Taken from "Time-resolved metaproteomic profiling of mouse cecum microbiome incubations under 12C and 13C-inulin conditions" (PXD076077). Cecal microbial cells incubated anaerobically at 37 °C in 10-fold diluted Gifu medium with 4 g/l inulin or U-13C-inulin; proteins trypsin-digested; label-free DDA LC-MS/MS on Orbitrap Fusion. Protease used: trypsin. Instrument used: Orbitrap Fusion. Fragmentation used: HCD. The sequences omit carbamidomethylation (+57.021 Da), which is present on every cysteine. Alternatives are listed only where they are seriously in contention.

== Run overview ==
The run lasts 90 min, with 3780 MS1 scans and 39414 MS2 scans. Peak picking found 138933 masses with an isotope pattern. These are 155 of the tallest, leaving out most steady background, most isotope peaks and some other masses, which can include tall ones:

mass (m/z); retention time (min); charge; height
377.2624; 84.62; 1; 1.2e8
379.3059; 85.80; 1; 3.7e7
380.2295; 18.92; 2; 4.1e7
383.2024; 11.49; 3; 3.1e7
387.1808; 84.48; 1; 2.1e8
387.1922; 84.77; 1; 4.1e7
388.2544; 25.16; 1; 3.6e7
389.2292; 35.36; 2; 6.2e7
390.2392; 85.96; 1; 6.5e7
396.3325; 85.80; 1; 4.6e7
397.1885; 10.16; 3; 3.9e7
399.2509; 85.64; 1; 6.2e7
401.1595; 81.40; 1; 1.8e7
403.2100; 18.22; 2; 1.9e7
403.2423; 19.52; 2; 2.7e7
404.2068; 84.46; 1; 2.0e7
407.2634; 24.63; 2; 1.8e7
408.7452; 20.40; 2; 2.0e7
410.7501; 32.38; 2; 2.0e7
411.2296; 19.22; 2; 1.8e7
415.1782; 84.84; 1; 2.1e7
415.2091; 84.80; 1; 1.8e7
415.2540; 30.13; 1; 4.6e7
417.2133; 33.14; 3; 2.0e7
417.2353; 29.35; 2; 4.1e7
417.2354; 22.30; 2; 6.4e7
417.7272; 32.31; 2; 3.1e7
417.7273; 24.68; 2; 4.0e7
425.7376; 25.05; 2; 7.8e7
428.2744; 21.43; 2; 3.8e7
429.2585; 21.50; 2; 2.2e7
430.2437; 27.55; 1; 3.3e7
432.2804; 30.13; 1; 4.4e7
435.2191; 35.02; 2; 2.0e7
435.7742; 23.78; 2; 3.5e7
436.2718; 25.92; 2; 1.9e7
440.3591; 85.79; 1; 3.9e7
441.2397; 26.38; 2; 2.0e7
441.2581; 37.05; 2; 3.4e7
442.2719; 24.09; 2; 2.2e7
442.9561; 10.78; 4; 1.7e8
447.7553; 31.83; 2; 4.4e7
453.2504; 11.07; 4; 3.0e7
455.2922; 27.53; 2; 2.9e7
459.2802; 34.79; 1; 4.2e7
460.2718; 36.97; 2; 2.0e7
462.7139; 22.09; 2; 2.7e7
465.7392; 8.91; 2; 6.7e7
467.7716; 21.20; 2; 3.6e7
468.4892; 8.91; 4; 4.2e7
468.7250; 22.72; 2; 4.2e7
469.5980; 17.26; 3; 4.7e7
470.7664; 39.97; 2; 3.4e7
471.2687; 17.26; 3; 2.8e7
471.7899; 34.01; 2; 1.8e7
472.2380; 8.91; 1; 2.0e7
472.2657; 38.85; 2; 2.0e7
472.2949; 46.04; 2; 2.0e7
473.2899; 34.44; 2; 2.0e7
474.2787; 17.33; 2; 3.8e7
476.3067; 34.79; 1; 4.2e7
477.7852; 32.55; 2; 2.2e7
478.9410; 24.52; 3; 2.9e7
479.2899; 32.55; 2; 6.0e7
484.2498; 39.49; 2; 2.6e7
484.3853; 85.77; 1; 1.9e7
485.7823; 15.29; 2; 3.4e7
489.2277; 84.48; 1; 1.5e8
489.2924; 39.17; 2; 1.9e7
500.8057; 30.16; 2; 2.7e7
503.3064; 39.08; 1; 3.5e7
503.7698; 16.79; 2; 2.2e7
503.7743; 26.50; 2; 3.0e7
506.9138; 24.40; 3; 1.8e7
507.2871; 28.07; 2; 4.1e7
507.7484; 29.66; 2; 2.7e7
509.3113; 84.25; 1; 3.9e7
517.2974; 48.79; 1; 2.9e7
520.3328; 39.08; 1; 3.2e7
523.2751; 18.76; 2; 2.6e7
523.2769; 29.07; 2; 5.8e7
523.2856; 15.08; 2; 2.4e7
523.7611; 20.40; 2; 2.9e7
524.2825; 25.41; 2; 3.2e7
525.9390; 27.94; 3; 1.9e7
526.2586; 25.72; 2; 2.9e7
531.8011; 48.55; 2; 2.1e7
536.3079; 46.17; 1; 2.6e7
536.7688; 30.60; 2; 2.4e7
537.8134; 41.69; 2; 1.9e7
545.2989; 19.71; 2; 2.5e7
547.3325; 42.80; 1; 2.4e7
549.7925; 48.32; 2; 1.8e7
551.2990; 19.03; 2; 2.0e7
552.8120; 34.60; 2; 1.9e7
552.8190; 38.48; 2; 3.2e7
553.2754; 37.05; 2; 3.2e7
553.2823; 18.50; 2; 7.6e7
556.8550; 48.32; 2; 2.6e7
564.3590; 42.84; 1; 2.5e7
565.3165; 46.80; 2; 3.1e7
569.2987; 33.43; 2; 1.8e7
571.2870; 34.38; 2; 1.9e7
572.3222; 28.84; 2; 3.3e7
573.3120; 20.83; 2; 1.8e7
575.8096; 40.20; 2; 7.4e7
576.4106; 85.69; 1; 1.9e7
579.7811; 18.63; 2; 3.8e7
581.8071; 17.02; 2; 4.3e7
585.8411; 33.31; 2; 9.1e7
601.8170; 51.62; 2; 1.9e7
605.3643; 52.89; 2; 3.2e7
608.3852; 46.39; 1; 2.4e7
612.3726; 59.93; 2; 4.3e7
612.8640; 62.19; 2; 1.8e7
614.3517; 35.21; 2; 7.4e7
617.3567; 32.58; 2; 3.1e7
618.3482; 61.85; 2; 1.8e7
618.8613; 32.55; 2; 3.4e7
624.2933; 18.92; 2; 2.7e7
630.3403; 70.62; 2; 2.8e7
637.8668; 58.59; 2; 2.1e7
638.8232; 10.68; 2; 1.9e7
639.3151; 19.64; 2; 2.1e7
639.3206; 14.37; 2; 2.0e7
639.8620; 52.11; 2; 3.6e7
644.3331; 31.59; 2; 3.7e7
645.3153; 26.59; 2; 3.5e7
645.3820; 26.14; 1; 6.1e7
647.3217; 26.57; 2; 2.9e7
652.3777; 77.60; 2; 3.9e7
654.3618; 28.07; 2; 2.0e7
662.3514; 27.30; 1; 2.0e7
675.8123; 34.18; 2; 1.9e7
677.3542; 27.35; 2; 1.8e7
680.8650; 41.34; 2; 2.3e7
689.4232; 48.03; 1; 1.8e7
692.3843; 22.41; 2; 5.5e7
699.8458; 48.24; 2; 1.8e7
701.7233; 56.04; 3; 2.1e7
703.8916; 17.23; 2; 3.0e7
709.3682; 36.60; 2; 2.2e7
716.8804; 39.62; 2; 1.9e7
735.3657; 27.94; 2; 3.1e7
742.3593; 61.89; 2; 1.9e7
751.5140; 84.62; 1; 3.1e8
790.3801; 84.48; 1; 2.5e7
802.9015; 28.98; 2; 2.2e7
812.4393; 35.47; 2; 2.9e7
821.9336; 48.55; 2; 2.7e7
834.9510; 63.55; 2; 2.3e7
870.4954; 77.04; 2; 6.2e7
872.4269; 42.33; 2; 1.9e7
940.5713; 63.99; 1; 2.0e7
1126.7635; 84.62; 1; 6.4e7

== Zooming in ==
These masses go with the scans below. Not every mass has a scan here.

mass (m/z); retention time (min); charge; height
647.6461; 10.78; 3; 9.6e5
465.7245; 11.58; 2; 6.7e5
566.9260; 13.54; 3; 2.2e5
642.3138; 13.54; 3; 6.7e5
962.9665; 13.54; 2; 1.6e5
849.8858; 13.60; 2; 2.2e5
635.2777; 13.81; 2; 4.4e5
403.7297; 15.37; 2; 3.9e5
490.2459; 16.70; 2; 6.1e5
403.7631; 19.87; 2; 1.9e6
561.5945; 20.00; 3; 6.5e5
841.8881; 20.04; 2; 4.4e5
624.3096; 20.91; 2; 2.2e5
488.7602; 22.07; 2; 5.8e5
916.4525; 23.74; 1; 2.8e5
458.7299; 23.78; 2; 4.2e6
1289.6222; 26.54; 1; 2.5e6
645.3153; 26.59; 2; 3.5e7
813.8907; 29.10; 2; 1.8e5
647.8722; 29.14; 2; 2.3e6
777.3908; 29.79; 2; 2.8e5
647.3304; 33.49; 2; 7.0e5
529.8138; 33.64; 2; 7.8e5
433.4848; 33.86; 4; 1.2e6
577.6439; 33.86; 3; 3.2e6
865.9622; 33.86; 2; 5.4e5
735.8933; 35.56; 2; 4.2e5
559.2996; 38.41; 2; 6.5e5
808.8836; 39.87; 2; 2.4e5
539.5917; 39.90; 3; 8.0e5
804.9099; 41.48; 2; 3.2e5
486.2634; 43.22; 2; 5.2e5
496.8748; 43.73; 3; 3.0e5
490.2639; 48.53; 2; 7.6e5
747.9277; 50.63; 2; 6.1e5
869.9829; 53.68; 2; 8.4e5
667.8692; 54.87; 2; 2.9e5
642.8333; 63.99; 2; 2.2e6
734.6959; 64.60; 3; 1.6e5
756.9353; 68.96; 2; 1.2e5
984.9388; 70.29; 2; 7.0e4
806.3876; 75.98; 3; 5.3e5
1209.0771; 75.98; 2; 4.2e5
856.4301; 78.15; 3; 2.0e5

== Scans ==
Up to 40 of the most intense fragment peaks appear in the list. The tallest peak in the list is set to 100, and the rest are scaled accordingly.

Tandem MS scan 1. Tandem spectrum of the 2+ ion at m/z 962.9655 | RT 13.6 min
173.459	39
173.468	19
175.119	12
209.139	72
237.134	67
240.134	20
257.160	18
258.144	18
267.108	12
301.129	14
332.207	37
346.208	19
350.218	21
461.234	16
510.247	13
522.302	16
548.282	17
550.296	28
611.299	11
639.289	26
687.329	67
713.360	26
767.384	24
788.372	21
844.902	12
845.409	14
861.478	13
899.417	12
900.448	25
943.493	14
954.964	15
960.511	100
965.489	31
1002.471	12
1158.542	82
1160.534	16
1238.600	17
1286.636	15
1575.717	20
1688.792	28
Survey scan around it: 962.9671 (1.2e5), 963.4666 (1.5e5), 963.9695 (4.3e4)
Peptide: HVLCEKPMAATPEDAQK, 0.99
Interpreted peaks: 346.208 (y(3)), 461.234 (y(4)), 687.329 (y(6)), 788.372 (y(7)), 1158.542 (y(11)), 1286.636 (y(12)), 1575.717 (y(14)), 1688.792 (y(15)), 844.902 (y(15)^2), 237.134 (b(2)), 350.218 (b(3)), 510.247 (b(4)), 639.289 (b(5)), 767.384 (b(6)), 1238.600 (b(11)), 257.160 (y(2)-18), 258.144 (y(2)-17), 332.207 (b(3)-18), 209.139 (a(2)), 611.299 (a(5)), 845.409 (y(15)^2 13C)

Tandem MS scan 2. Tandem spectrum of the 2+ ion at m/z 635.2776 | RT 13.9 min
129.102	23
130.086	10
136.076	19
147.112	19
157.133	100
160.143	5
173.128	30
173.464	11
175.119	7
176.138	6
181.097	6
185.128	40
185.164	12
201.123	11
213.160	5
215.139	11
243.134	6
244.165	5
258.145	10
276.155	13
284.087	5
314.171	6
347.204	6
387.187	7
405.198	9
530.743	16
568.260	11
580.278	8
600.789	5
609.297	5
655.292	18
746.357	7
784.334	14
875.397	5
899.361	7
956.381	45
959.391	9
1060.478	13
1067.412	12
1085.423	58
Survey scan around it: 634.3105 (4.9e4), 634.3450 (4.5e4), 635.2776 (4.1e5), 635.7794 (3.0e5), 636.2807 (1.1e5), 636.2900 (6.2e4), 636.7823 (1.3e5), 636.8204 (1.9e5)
Peptide: ALEGDESYEEK, 0.99
Interpreted peaks: 147.112 (y(1)), 276.155 (y(2)), 405.198 (y(3)), 568.260 (y(4)), 655.292 (y(5)), 784.334 (y(6)), 899.361 (y(7)), 956.381 (y(8)), 1085.423 (y(9)), 185.128 (b(2)), 314.171 (b(3)), 129.102 (y(1)-18), 130.086 (y(1)-17), 258.145 (y(2)-18), 387.187 (y(3)-18), 1067.412 (y(9)-18), 157.133 (a(2)), 215.139 (internal LE-28), 243.134 (internal LE), 136.076 (imm(Y))

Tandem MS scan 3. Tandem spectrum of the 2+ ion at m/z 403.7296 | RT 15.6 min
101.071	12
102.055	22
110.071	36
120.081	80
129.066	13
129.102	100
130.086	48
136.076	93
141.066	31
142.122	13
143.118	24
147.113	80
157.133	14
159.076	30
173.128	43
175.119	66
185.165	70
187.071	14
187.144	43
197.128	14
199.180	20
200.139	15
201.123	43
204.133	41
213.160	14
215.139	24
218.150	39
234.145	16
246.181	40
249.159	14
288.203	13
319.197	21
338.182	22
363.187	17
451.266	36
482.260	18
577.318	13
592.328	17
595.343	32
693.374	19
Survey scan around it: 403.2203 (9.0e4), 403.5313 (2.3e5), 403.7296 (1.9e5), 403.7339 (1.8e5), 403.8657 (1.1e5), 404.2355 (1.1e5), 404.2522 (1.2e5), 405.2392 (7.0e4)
Peptide: unknown

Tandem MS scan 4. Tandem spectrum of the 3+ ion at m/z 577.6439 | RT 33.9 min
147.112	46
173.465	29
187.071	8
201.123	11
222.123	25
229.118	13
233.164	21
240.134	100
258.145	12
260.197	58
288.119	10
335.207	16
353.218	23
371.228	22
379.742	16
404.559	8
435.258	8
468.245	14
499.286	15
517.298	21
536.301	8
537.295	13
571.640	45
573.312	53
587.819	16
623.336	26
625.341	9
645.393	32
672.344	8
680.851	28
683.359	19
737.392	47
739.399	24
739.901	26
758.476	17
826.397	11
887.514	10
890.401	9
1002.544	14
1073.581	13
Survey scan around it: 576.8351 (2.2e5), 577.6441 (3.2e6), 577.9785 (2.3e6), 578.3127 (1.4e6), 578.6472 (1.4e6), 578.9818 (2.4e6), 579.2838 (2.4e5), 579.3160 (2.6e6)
Peptide: EKLDATADEIKQEIK, 0.99
Interpreted peaks: 147.112 (y(1)), 260.197 (y(2)), 517.298 (y(4)), 645.393 (y(5)), 758.476 (y(6)), 379.742 (y(6)^2), 887.514 (y(7)), 1002.544 (y(8)), 1073.581 (y(9)), 537.295 (y(9)^2), 587.819 (y(10)^2), 623.336 (y(11)^2), 680.851 (y(12)^2), 737.392 (y(13)^2), 258.145 (b(2)), 371.228 (b(3)), 499.286 (y(4)-18), 435.258 (y(7)-18^2), 672.344 (y(12)-17^2), 240.134 (b(2)-18), 353.218 (b(3)-18), 468.245 (b(4)-18), 826.397 (b(8)-18), 571.640 (precursor-18^3), 187.071 (internal DA), 201.123 (internal LD-28), 229.118 (internal LD), 288.119 (internal DAT)

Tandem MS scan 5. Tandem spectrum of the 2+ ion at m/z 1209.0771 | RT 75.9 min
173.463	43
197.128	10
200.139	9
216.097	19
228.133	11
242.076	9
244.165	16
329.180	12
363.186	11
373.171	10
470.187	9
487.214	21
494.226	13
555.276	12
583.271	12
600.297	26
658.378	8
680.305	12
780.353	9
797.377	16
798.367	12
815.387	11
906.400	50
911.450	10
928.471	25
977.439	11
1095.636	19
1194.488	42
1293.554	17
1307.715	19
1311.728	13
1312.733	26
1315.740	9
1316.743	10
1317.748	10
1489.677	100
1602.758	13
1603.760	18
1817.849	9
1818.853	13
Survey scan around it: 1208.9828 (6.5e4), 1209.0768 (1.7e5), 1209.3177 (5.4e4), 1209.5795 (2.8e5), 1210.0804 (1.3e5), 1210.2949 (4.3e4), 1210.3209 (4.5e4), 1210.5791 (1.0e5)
Peptide: DSGLNISQLPVVGCAPEWMSEK, 0.99
Interpreted peaks: 363.186 (y(3)), 494.226 (y(4)), 680.305 (y(5)), 906.400 (y(7)), 977.439 (y(8)), 1194.488 (y(10)), 1293.554 (y(11)), 1489.677 (y(13)), 1602.758 (y(14)), 1817.849 (y(16)), 373.171 (b(4)), 487.214 (b(5)), 600.297 (b(6)), 815.387 (b(8)), 928.471 (b(9)), 242.076 (b(3)-18), 470.187 (b(5)-17), 583.271 (b(6)-17), 797.377 (b(8)-18), 798.367 (b(8)-17), 911.450 (b(9)-17), 197.128 (internal PV), 200.139 (internal LN-28), 216.097 (internal SQ), 228.133 (internal LN), 329.180 (internal ISQ), 1603.760 (y(14) 13C), 1818.853 (y(16) 13C)

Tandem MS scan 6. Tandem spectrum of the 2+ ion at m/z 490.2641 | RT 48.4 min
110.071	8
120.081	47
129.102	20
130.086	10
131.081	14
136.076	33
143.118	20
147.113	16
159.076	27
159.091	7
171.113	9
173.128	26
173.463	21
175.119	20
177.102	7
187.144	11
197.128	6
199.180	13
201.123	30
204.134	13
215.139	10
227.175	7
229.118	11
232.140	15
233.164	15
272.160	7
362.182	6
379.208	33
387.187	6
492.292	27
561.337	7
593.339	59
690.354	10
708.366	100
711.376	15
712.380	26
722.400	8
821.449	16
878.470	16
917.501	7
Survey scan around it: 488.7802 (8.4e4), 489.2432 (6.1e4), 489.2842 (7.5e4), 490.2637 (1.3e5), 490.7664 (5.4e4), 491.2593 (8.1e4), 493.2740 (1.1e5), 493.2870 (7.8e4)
Peptide: TGIDTLFGR, 0.99
Interpreted peaks: 175.119 (y(1)), 232.140 (y(2)), 379.208 (y(3)), 492.292 (y(4)), 593.339 (y(5)), 708.366 (y(6)), 821.449 (y(7)), 878.470 (y(8)), 159.076 (b(2)), 272.160 (b(3)), 387.187 (b(4)), 362.182 (y(3)-17), 690.354 (y(6)-18), 131.081 (a(2)), 143.118 (internal GI-28), 171.113 (internal GI), 187.144 (internal TL-28), 197.128 (internal TL-18), 201.123 (internal ID-28), 215.139 (internal TL), 229.118 (internal ID), 120.081 (imm(F))

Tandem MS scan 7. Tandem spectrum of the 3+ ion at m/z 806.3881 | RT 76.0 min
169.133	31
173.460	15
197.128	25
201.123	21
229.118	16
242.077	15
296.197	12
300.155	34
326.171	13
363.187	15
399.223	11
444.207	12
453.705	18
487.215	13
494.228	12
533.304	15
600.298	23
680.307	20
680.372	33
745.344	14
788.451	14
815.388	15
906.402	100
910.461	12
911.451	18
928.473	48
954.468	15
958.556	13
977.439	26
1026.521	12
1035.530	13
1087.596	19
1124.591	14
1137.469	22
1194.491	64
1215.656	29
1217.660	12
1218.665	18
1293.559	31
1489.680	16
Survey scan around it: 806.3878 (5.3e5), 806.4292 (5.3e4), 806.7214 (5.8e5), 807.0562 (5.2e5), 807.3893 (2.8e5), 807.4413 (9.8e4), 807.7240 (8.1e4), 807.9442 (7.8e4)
The same neutral mass as scan 5, in a different charge state and at about the same time. Recurring here: scan 5's y(3), y(4), y(5), y(7), y(8), y(10), y(11) and y(13).
Peptide: DSGLNISQLPVVGCAPEWMSEK, 0.99
Interpreted peaks: 363.187 (y(3)), 494.228 (y(4)), 680.307 (y(5)), 906.402 (y(7)), 453.705 (y(7)^2), 977.439 (y(8)), 1137.469 (y(9)), 1194.491 (y(10)), 1293.559 (y(11)), 1489.680 (y(13)), 745.344 (y(13)^2), 487.215 (b(5)), 600.298 (b(6)), 815.388 (b(8)), 928.473 (b(9)), 1124.591 (b(11)), 242.077 (b(3)-18), 910.461 (b(9)-18), 911.451 (b(9)-17), 169.133 (internal PV-28), 197.128 (internal PV), 201.123 (internal IS), 296.197 (internal PVV)

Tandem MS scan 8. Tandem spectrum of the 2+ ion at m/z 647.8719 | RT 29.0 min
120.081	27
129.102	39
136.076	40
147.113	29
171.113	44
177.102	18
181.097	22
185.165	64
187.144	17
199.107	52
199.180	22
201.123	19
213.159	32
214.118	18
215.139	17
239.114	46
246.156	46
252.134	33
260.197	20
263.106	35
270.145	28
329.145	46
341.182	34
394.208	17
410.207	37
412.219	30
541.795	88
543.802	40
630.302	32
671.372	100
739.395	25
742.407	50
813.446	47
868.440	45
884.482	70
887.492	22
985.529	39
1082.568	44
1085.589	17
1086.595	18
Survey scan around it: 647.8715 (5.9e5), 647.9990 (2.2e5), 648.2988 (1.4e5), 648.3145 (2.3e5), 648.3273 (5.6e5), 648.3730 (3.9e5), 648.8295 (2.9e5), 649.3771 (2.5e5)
Peptide: VLPTAAAPAQDLK, 0.99
Interpreted peaks: 147.113 (y(1)), 260.197 (y(2)), 671.372 (y(6)), 742.407 (y(7)), 813.446 (y(8)), 884.482 (y(9)), 985.529 (y(10)), 541.795 (y(11)^2), 213.159 (b(2)), 129.102 (y(1)-18), 185.165 (a(2)), 214.118 (internal AAA), 252.134 (internal PTA-18), 270.145 (internal PTA), 341.182 (internal PTAA), 412.219 (internal PTAAA)

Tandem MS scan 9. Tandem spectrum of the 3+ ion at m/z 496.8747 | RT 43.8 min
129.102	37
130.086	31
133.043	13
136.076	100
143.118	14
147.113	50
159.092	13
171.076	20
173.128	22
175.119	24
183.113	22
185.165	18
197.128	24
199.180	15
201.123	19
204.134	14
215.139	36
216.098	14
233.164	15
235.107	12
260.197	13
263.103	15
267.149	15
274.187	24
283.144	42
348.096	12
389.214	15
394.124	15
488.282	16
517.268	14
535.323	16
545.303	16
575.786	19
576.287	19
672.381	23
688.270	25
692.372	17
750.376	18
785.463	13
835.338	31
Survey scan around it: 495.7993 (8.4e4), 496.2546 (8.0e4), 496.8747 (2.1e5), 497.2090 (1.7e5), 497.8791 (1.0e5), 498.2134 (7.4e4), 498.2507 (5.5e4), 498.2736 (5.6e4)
Peptide: FYDDLFDECHK, 0.90
Interpreted peaks: 147.113 (y(1)), 688.270 (y(5)), 835.338 (y(6)), 129.102 (y(1)-18), 130.086 (y(1)-17), 267.149 (y(2)-17), 283.144 (a(2)), 394.124 (internal YDD), 133.043 (imm(C(cam))), 136.076 (imm(Y))

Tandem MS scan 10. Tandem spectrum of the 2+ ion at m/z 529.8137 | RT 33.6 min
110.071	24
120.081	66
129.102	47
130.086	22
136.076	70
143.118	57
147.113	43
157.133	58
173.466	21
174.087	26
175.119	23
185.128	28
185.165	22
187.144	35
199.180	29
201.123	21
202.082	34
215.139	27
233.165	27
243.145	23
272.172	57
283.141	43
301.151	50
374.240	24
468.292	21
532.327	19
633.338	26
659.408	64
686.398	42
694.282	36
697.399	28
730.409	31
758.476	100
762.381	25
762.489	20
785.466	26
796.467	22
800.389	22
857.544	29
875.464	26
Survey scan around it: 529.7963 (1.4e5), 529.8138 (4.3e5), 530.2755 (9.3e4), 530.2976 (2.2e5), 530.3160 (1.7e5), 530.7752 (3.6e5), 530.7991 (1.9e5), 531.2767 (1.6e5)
Peptide: NSVVSVVNLK, 0.99
Interpreted peaks: 147.113 (y(1)), 374.240 (y(3)), 659.408 (y(6)), 758.476 (y(7)), 857.544 (y(8)), 202.082 (b(2)), 301.151 (b(3)), 129.102 (y(1)-18), 130.086 (y(1)-17), 283.141 (b(3)-18), 174.087 (a(2))

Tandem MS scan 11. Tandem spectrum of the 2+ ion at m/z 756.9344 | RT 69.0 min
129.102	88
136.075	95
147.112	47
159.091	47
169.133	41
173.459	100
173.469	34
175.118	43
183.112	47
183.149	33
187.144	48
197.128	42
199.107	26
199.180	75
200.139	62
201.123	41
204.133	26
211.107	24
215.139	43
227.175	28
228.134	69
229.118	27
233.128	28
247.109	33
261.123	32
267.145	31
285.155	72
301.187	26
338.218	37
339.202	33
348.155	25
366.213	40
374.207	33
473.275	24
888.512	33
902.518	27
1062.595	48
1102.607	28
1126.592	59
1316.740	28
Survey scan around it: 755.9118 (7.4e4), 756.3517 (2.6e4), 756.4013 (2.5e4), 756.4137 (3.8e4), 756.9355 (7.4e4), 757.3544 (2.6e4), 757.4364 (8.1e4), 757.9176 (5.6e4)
Peptide: VPTLDVSVVDLTVR, 0.90
Interpreted peaks: 175.118 (y(1)), 888.512 (y(8)), 1102.607 (y(10)), 1316.740 (y(12)), 197.128 (b(2)), 169.133 (a(2))

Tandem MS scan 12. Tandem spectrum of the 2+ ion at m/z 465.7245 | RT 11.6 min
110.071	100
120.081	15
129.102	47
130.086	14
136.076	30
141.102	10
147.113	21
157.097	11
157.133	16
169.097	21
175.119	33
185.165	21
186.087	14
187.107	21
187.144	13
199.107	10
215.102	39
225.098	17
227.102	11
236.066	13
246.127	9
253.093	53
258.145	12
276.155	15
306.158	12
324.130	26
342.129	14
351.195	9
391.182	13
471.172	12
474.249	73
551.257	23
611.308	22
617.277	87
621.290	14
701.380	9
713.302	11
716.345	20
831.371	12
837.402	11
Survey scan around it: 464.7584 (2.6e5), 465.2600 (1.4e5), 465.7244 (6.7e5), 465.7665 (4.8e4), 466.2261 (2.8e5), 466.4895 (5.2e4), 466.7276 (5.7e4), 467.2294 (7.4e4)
Peptide: VDVPEDEK, 0.99
Interpreted peaks: 147.113 (y(1)), 276.155 (y(2)), 391.182 (y(3)), 617.277 (y(5)), 716.345 (y(6)), 831.371 (y(7)), 215.102 (b(2)), 129.102 (y(1)-18), 130.086 (y(1)-17), 258.145 (y(2)-18), 187.107 (a(2)), 342.129 (internal PED), 471.172 (internal PEDE)

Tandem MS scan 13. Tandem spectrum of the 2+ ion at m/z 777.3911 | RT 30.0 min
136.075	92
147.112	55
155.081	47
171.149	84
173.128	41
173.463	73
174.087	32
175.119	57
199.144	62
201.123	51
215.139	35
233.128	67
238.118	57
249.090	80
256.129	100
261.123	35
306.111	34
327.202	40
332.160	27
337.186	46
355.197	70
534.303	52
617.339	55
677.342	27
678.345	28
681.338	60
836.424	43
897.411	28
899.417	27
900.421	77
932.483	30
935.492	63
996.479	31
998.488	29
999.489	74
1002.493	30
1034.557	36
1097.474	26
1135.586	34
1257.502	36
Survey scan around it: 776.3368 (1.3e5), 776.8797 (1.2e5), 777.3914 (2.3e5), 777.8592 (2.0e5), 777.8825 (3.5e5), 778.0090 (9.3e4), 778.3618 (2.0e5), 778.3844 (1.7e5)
Peptide: M(+15.99)TGLSELSTDDLKK, 0.90
Interpreted peaks: 147.112 (y(1)), 1135.586 (y(10)), 249.090 (b(2)), 306.111 (b(3)), 355.197 (b(4)-64)

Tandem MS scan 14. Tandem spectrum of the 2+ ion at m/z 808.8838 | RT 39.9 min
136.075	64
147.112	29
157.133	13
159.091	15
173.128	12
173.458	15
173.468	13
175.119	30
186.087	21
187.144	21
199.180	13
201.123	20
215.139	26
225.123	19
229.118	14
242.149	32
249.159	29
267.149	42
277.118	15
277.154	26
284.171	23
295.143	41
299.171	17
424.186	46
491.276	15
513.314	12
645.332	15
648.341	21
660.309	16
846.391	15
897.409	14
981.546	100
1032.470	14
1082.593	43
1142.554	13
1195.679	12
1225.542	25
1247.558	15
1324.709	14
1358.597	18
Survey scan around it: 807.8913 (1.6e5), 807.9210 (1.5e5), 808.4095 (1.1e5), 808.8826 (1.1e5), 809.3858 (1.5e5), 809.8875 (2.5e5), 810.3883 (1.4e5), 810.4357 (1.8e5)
Peptide: IQQGSAWWFNDHK, 0.99
Interpreted peaks: 147.112 (y(1)), 284.171 (y(2)), 660.309 (y(5)), 846.391 (y(6)), 1032.470 (y(7)), 1247.558 (y(10)), 242.149 (b(2)), 1358.597 (y(11)-17), 225.123 (b(2)-17), 159.091 (imm(W))

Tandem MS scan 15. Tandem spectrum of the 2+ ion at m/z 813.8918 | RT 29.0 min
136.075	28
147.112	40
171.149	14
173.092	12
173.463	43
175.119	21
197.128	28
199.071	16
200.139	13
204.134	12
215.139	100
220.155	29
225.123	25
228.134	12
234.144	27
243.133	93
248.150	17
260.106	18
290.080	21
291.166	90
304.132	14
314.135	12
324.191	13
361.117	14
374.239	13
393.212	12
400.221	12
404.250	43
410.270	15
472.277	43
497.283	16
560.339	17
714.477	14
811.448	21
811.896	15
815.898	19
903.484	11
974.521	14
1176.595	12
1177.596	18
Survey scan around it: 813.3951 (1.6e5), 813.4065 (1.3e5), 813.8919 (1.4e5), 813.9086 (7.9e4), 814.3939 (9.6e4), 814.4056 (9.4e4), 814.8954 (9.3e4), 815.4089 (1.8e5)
Peptide: ELVCEAQNTGVIGSK, carrying a sodium ion in place of a proton (+21.982 Da) at an undetermined site, 0.90
Interpreted peaks: 147.112 (y(1)), 234.144 (y(2)), 291.166 (y(3)), 404.250 (y(4)), 560.339 (y(6)), 903.484 (y(9)), 974.521 (y(10)), 243.133 (b(2)), 225.123 (b(2)-18), 324.191 (b(3)-18), 215.139 (a(2)), 260.106 (internal VC)

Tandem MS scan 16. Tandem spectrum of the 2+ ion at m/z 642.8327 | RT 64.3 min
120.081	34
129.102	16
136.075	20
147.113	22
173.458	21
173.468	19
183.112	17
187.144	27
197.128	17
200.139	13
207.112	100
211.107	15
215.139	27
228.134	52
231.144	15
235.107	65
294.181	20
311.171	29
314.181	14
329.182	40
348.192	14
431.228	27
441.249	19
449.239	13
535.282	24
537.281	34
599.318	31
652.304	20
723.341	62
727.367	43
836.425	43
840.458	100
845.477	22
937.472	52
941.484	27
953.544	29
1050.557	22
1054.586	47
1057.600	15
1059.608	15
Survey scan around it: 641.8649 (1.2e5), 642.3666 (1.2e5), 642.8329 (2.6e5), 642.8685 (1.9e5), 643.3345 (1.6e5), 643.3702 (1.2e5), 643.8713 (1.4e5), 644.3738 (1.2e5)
Peptide: SFLTLADFNTR, 0.99
Interpreted peaks: 537.281 (y(4)), 652.304 (y(5)), 723.341 (y(6)), 836.425 (y(7)), 937.472 (y(8)), 1050.557 (y(9)), 599.318 (y(10)^2), 235.107 (b(2)), 348.192 (b(3)), 449.239 (b(4)), 431.228 (b(4)-18), 207.112 (a(2)), 187.144 (internal LT-28), 197.128 (internal LT-18), 215.139 (internal LT), 120.081 (imm(F))
Likely interfering peptide: INTILQSAFFK (2+, m/z 641.36): 147.113 (y(1)), 228.134 (b(2)), 294.181 (y(2)), 329.182 (b(3)), 441.249 (y(3)), 840.458 (y(7)), 953.544 (y(8)), 1054.586 (y(9))

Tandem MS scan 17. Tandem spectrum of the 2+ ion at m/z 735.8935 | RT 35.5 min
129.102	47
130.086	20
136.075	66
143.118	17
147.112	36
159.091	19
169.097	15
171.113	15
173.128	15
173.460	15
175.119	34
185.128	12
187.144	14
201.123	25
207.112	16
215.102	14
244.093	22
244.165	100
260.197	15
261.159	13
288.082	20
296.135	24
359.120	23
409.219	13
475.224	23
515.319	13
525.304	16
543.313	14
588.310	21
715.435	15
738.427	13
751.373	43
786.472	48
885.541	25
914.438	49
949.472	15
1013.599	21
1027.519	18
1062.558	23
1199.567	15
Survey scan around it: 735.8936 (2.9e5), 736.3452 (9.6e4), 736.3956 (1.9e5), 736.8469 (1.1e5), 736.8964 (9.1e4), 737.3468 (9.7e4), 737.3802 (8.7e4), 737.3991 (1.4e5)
Peptide: VDDGAQVASITAVPK, 0.99
Interpreted peaks: 147.112 (y(1)), 244.165 (y(2)), 515.319 (y(5)), 715.435 (y(7)), 786.472 (y(8)), 885.541 (y(9)), 1013.599 (y(10)), 215.102 (b(2)), 129.102 (y(1)-18), 130.086 (y(1)-17), 244.093 (internal DGA), 288.082 (internal DDG), 359.120 (internal DDGA)

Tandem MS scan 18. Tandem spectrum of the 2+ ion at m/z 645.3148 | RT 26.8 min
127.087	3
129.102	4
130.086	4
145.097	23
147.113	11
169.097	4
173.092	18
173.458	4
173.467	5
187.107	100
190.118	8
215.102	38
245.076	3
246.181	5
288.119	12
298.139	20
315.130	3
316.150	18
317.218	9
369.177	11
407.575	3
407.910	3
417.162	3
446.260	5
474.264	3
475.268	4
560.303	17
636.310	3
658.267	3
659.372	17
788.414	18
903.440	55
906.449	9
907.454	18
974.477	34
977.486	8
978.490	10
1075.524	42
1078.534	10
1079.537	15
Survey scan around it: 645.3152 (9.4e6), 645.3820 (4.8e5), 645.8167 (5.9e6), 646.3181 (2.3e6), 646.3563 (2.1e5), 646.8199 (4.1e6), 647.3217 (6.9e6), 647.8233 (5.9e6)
Peptide: DVTADEVNEAVK, 0.99
Interpreted peaks: 147.113 (y(1)), 246.181 (y(2)), 317.218 (y(3)), 446.260 (y(4)), 560.303 (y(5)), 659.372 (y(6)), 788.414 (y(7)), 903.440 (y(8)), 974.477 (y(9)), 1075.524 (y(10)), 215.102 (b(2)), 316.150 (b(3)), 129.102 (y(1)-18), 130.086 (y(1)-17), 298.139 (b(3)-18), 369.177 (b(4)-18), 187.107 (a(2)), 636.310 (precursor-18^2), 145.097 (internal TA-28), 173.092 (internal TA), 245.076 (internal DE), 288.119 (internal TAD), 315.130 (internal NEA), 417.162 (internal TADE)

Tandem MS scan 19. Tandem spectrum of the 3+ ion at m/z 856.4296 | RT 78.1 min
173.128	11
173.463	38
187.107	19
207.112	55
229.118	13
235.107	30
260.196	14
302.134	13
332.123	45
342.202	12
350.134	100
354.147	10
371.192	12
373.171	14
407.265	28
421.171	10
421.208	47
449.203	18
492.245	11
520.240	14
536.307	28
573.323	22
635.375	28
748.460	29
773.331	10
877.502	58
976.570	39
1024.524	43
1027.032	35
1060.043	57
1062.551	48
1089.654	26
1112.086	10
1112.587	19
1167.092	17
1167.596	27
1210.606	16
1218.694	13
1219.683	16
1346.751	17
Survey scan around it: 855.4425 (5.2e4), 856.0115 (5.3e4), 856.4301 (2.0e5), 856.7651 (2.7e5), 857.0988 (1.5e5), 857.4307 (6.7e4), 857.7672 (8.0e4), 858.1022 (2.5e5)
Peptide: FSDVAGEEEEKQELVEIVEFLK, 0.99
Interpreted peaks: 260.196 (y(2)), 407.265 (y(3)), 536.307 (y(4)), 635.375 (y(5)), 748.460 (y(6)), 877.502 (y(7)), 976.570 (y(8)), 1089.654 (y(9)), 1218.694 (y(10)), 1346.751 (y(11)), 1024.524 (y(17)^2), 1060.043 (y(18)^2), 1167.092 (y(20)^2), 1210.606 (y(21)^2), 235.107 (b(2)), 350.134 (b(3)), 449.203 (b(4)), 520.240 (b(5)), 332.123 (b(3)-18), 207.112 (a(2)), 421.208 (a(4)), 492.245 (a(5)), 229.118 (internal VE), 302.134 (internal SDV), 342.202 (internal ELV), 371.192 (internal QEL), 373.171 (internal SDVA), 1167.596 (y(20)^2 13C)

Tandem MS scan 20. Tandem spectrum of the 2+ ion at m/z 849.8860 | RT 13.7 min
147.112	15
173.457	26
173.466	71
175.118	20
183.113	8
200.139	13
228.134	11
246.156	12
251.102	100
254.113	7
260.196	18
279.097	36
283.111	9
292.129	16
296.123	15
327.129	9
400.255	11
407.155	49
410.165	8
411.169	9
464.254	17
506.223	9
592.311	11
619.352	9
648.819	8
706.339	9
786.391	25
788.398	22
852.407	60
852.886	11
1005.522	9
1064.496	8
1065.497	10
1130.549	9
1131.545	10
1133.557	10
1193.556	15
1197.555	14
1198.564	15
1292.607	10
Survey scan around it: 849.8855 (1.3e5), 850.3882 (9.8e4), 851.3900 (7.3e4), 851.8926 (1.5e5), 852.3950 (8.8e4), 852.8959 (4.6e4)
Peptide: DYQVEDDNKQGM(+15.99)IK, 0.99
Interpreted peaks: 147.112 (y(1)), 260.196 (y(2)), 464.254 (y(4)), 592.311 (y(5)), 1064.496 (y(9)), 1292.607 (y(11)), 279.097 (b(2)), 407.155 (b(3)), 506.223 (b(4)), 400.255 (y(4)-64), 251.102 (a(2)), 1065.497 (y(9) 13C)

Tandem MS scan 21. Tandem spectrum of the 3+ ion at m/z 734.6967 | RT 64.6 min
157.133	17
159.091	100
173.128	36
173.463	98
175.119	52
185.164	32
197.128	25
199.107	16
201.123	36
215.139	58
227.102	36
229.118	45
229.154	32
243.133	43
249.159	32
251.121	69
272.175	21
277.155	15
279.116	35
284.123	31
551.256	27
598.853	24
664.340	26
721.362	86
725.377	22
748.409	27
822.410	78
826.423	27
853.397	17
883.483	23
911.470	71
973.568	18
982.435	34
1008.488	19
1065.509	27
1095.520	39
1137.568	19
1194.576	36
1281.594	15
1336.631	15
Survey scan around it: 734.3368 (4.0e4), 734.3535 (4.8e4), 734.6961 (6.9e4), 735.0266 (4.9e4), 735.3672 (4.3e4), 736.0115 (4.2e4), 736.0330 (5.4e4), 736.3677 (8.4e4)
Peptide: GIGNIHGVYPEGWTGLNFDR, 0.90
Interpreted peaks: 175.119 (y(1)), 551.256 (y(4)), 664.340 (y(5)), 721.362 (y(6)), 822.410 (y(7)), 1008.488 (y(8)), 1065.509 (y(9)), 748.409 (b(8)), 911.470 (b(9)), 1137.568 (b(11)), 883.483 (a(9)), 199.107 (internal PE-28), 227.102 (internal PE), 284.123 (internal PEG), 159.091 (imm(W))

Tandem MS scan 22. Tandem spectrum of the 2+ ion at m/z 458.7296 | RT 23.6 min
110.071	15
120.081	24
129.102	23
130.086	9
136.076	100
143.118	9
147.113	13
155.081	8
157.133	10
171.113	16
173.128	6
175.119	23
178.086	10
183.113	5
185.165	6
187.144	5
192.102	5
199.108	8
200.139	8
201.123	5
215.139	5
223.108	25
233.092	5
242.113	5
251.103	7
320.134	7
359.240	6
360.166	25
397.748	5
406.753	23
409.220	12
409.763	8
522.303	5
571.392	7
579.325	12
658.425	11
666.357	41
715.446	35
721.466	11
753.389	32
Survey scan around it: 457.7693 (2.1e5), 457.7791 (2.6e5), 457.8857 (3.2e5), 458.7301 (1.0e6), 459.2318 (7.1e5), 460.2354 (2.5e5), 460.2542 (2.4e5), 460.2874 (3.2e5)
Peptide: YSSGLSFR, 0.99
Interpreted peaks: 175.119 (y(1)), 409.220 (y(3)), 522.303 (y(4)), 579.325 (y(5)), 666.357 (y(6)), 753.389 (y(7)), 251.103 (b(2)), 233.092 (b(2)-18), 223.108 (a(2)), 143.118 (internal GL-28), 171.113 (internal GL), 173.128 (internal LS-28), 183.113 (internal LS-18), 201.123 (internal LS), 120.081 (imm(F)), 136.076 (imm(Y))

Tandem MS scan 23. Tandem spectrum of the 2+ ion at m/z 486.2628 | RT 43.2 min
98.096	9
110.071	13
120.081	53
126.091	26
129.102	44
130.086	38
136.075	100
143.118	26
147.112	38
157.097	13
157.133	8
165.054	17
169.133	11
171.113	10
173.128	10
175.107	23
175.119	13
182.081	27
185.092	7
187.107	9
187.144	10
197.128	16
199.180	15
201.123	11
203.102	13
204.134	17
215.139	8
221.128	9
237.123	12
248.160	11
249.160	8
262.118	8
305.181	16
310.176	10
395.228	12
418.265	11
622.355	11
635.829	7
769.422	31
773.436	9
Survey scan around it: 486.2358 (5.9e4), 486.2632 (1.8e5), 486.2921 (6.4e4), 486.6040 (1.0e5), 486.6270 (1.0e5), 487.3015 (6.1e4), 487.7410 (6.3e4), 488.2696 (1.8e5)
Peptide: TTFNLFTK, 0.99
Interpreted peaks: 147.112 (y(1)), 248.160 (y(2)), 395.228 (y(3)), 622.355 (y(5)), 769.422 (y(6)), 203.102 (b(2)), 129.102 (y(1)-18), 130.086 (y(1)-17), 185.092 (b(2)-18), 175.107 (a(2)), 120.081 (imm(F))

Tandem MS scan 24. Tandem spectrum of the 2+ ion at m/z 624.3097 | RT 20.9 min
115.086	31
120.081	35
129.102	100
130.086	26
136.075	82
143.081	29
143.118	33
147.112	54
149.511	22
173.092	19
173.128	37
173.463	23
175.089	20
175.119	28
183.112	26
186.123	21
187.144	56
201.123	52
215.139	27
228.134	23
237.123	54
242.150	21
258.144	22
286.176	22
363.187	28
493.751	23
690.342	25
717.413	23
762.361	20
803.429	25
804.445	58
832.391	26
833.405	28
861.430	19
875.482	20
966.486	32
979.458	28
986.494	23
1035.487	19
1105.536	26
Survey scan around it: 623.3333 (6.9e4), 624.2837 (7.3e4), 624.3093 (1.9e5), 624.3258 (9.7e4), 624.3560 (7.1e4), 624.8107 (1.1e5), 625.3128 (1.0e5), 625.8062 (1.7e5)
Peptide: AADDAAGLSISEK, 0.90
Interpreted peaks: 147.112 (y(1)), 363.187 (y(3)), 804.445 (y(8)), 875.482 (y(9)), 1105.536 (y(11)), 143.081 (b(2)), 129.102 (y(1)-18), 130.086 (y(1)-17), 258.144 (y(2)-18), 115.086 (a(2)), 242.150 (internal AGL)

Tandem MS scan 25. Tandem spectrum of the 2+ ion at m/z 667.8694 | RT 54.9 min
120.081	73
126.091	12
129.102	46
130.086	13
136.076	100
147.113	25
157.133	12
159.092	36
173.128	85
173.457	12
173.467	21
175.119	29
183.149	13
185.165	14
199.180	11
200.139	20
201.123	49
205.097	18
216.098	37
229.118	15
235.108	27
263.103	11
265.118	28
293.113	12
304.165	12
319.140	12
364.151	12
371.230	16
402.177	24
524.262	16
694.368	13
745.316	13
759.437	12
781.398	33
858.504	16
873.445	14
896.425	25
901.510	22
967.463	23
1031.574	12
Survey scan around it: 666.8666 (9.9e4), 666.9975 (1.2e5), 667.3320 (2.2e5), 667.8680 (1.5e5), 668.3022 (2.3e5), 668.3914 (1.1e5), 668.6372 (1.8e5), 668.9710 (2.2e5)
Peptide: EYAIVNLASLNK, 0.90
Interpreted peaks: 147.113 (y(1)), 759.437 (y(7)), 858.504 (y(8)), 293.113 (b(2)), 364.151 (b(3)), 129.102 (y(1)-18), 130.086 (y(1)-17), 265.118 (a(2)), 136.076 (imm(Y))

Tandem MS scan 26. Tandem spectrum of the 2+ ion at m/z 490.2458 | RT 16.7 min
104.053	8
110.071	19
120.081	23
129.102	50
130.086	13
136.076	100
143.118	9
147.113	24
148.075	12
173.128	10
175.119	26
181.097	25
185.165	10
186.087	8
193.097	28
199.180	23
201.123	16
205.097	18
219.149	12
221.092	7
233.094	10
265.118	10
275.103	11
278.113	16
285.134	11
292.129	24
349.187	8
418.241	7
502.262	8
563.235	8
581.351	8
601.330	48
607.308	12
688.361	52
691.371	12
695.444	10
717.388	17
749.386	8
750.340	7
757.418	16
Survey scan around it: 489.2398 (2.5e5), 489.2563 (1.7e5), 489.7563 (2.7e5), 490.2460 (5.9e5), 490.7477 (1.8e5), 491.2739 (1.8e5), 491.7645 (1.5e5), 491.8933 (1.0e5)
Peptide: YQSPLSER, 0.90
Interpreted peaks: 175.119 (y(1)), 601.330 (y(5)), 688.361 (y(6)), 292.129 (b(2)), 275.103 (b(2)-17), 136.076 (imm(Y))

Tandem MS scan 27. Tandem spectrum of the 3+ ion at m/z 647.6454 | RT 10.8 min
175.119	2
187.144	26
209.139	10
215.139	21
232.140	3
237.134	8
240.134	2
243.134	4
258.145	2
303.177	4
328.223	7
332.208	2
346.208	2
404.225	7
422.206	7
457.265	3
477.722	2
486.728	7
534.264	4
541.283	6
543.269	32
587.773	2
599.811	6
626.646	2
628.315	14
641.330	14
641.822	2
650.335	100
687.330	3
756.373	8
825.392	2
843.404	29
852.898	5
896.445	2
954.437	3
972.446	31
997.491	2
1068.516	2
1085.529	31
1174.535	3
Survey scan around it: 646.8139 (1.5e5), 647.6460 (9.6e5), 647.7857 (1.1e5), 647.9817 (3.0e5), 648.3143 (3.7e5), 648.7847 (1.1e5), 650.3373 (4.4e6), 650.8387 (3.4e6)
Relative to scan 1, this peptide measures about 16.00 Da heavier. The peaks in common include scan 1's b(2), y(3) and y(6). Moved by the same mass, divided by the ion's charge: that scan's y(11) to 1174.535, y(15)^2 to 852.898.
Peptide: HVLCEKPM(+15.99)AATPEDAQK, 0.90
Interpreted peaks: 346.208 (y(3)), 687.330 (y(6)), 1174.535 (y(11)), 587.773 (y(11)^2), 852.898 (y(15)^2), 237.134 (b(2)), 258.145 (y(2)-17), 332.208 (b(3)-18), 209.139 (a(2))

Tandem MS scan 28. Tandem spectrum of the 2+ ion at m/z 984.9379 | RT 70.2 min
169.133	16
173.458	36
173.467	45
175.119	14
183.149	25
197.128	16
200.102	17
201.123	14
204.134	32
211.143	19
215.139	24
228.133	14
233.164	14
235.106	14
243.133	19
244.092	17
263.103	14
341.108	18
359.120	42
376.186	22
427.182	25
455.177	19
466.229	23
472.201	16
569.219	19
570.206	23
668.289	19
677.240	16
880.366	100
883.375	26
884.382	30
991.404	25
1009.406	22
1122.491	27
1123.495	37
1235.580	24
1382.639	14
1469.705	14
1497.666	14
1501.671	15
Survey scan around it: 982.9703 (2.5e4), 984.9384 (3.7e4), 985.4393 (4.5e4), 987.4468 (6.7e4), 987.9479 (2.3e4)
Peptide: QDDIDFIIEPDSDFDGK, 0.99
Interpreted peaks: 204.134 (y(2)), 466.229 (y(4)), 668.289 (y(6)), 880.366 (y(8)), 1009.406 (y(9)), 1122.491 (y(10)), 1235.580 (y(11)), 1382.639 (y(12)), 1497.666 (y(13)), 244.092 (b(2)), 359.120 (b(3)), 472.201 (b(4)), 991.404 (y(9)-18), 341.108 (b(3)-18), 455.177 (b(4)-17), 569.219 (b(5)-18), 570.206 (b(5)-17), 215.139 (internal IE-28), 235.106 (internal DF-28), 243.133 (internal IE), 263.103 (internal DF), 376.186 (internal IDF), 677.240 (internal PDSDFD), 1123.495 (y(10) 13C)

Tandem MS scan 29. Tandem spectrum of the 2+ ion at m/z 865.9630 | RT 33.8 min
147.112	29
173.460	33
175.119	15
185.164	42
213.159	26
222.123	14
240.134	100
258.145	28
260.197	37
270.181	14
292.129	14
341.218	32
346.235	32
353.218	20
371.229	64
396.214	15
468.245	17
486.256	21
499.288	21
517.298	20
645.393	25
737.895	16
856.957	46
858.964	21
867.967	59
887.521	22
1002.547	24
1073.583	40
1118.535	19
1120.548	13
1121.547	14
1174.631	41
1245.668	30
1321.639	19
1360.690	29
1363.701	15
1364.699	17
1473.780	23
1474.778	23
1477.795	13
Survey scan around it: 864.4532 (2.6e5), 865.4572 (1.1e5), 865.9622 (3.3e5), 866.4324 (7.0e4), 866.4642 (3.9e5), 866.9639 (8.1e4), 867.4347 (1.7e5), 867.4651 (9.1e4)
Same neutral mass as scan 4, at another charge and at about the same time. The peaks in common include that scan's b(3), y(1), y(2), y(4), y(5), y(7), y(8) and y(9).
Peptide: EKLDATADEIKQEIK, 0.99
Interpreted peaks: 147.112 (y(1)), 260.197 (y(2)), 517.298 (y(4)), 645.393 (y(5)), 887.521 (y(7)), 1002.547 (y(8)), 1073.583 (y(9)), 1174.631 (y(10)), 1245.668 (y(11)), 1360.690 (y(12)), 1473.780 (y(13)), 258.145 (b(2)), 371.229 (b(3)), 486.256 (b(4)), 499.288 (y(4)-18), 240.134 (b(2)-18), 353.218 (b(3)-18), 468.245 (b(4)-18), 856.957 (precursor-18^2), 1474.778 (y(13) 13C)

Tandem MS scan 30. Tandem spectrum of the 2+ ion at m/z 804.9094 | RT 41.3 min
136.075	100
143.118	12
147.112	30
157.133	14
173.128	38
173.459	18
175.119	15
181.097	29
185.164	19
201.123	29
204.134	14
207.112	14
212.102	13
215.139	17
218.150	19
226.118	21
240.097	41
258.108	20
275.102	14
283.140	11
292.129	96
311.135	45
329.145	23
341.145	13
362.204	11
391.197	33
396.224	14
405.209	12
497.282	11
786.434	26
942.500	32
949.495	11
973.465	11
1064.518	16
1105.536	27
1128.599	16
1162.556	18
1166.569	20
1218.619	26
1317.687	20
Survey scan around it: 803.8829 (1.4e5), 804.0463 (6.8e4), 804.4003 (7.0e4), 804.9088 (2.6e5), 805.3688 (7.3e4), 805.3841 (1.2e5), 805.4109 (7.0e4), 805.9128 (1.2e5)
Peptide: EQATTDLKTAVDDAK with an M+3 precursor, 0.40; or YQLINSDTEDVLAK, 0.20; or anything else, 0.40
More than one sequence is compatible with the scan.
Interpreted peaks for the leading candidate: 147.112 (y(1)), 218.150 (y(2)), 258.108 (b(2)), 329.145 (b(3)), 201.123 (y(2)-17), 240.097 (b(2)-18), 311.135 (b(3)-18)

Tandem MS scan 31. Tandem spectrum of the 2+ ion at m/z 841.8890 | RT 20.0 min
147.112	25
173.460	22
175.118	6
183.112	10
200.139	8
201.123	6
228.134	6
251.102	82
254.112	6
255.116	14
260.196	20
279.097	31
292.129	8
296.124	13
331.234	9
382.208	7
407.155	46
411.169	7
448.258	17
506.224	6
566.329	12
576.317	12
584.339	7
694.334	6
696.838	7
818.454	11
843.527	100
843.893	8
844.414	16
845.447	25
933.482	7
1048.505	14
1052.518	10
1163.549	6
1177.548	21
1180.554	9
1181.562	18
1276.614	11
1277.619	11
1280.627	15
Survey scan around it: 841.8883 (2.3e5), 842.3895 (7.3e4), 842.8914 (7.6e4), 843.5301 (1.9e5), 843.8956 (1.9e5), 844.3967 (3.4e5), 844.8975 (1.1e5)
Against scan 20, the neutral mass is about 15.99 Da lighter. Shared peaks include scan 20's b(2), b(3), b(4), y(1) and y(2). Shifted by that mass: scan 20's y(4) to 448.258, y(5) to 576.317, y(9) to 1048.505, y(11) to 1276.614.
Peptide: DYQVEDDNKQGMIK, 0.99
Interpreted peaks: 147.112 (y(1)), 260.196 (y(2)), 448.258 (y(4)), 576.317 (y(5)), 818.454 (y(7)), 933.482 (y(8)), 1048.505 (y(9)), 1177.548 (y(10)), 1276.614 (y(11)), 279.097 (b(2)), 407.155 (b(3)), 506.224 (b(4)), 694.334 (y(12)-17^2), 251.102 (a(2)), 200.139 (internal QV-28), 228.134 (internal QV), 292.129 (internal YQ), 1277.619 (y(11) 13C)

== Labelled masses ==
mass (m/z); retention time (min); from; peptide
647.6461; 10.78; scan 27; HVLCEKPM(+15.99)AATPEDAQK
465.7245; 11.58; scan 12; VDVPEDEK
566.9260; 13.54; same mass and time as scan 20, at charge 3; DYQVEDDNKQGM(+15.99)IK
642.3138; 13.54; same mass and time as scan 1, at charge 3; HVLCEKPMAATPEDAQK
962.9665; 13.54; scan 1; HVLCEKPMAATPEDAQK
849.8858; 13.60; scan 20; DYQVEDDNKQGM(+15.99)IK
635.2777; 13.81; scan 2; ALEGDESYEEK
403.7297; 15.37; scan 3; unassigned
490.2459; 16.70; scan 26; YQSPLSER
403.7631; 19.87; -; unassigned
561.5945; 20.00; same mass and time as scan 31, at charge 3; DYQVEDDNKQGMIK
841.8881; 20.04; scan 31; DYQVEDDNKQGMIK
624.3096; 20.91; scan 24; AADDAAGLSISEK
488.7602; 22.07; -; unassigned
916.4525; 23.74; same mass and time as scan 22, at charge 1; YSSGLSFR
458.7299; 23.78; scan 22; YSSGLSFR
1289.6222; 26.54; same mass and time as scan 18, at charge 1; DVTADEVNEAVK
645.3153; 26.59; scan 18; DVTADEVNEAVK
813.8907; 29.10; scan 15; ELVCEAQNTGVIGSK with a sodium ion in place of a proton (+21.982 Da); the site is not settled
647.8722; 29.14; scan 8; VLPTAAAPAQDLK
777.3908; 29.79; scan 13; M(+15.99)TGLSELSTDDLKK
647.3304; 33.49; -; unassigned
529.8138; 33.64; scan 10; NSVVSVVNLK
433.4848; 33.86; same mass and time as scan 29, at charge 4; EKLDATADEIKQEIK
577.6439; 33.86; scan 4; EKLDATADEIKQEIK
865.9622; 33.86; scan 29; EKLDATADEIKQEIK
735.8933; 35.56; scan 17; VDDGAQVASITAVPK
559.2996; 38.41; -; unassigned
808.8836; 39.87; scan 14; IQQGSAWWFNDHK
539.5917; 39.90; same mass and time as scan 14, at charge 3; IQQGSAWWFNDHK
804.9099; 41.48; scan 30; EQATTDLKTAVDDAK with an M+3 precursor (only a guess)
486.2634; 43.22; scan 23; TTFNLFTK
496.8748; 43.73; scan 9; FYDDLFDECHK
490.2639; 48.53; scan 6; TGIDTLFGR
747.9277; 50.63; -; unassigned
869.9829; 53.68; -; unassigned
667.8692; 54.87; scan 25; EYAIVNLASLNK
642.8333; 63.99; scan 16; SFLTLADFNTR
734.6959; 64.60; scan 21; GIGNIHGVYPEGWTGLNFDR
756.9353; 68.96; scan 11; VPTLDVSVVDLTVR
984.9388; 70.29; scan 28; QDDIDFIIEPDSDFDGK
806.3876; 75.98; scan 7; DSGLNISQLPVVGCAPEWMSEK
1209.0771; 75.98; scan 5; DSGLNISQLPVVGCAPEWMSEK
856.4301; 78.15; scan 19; FSDVAGEEEEKQELVEIVEFLK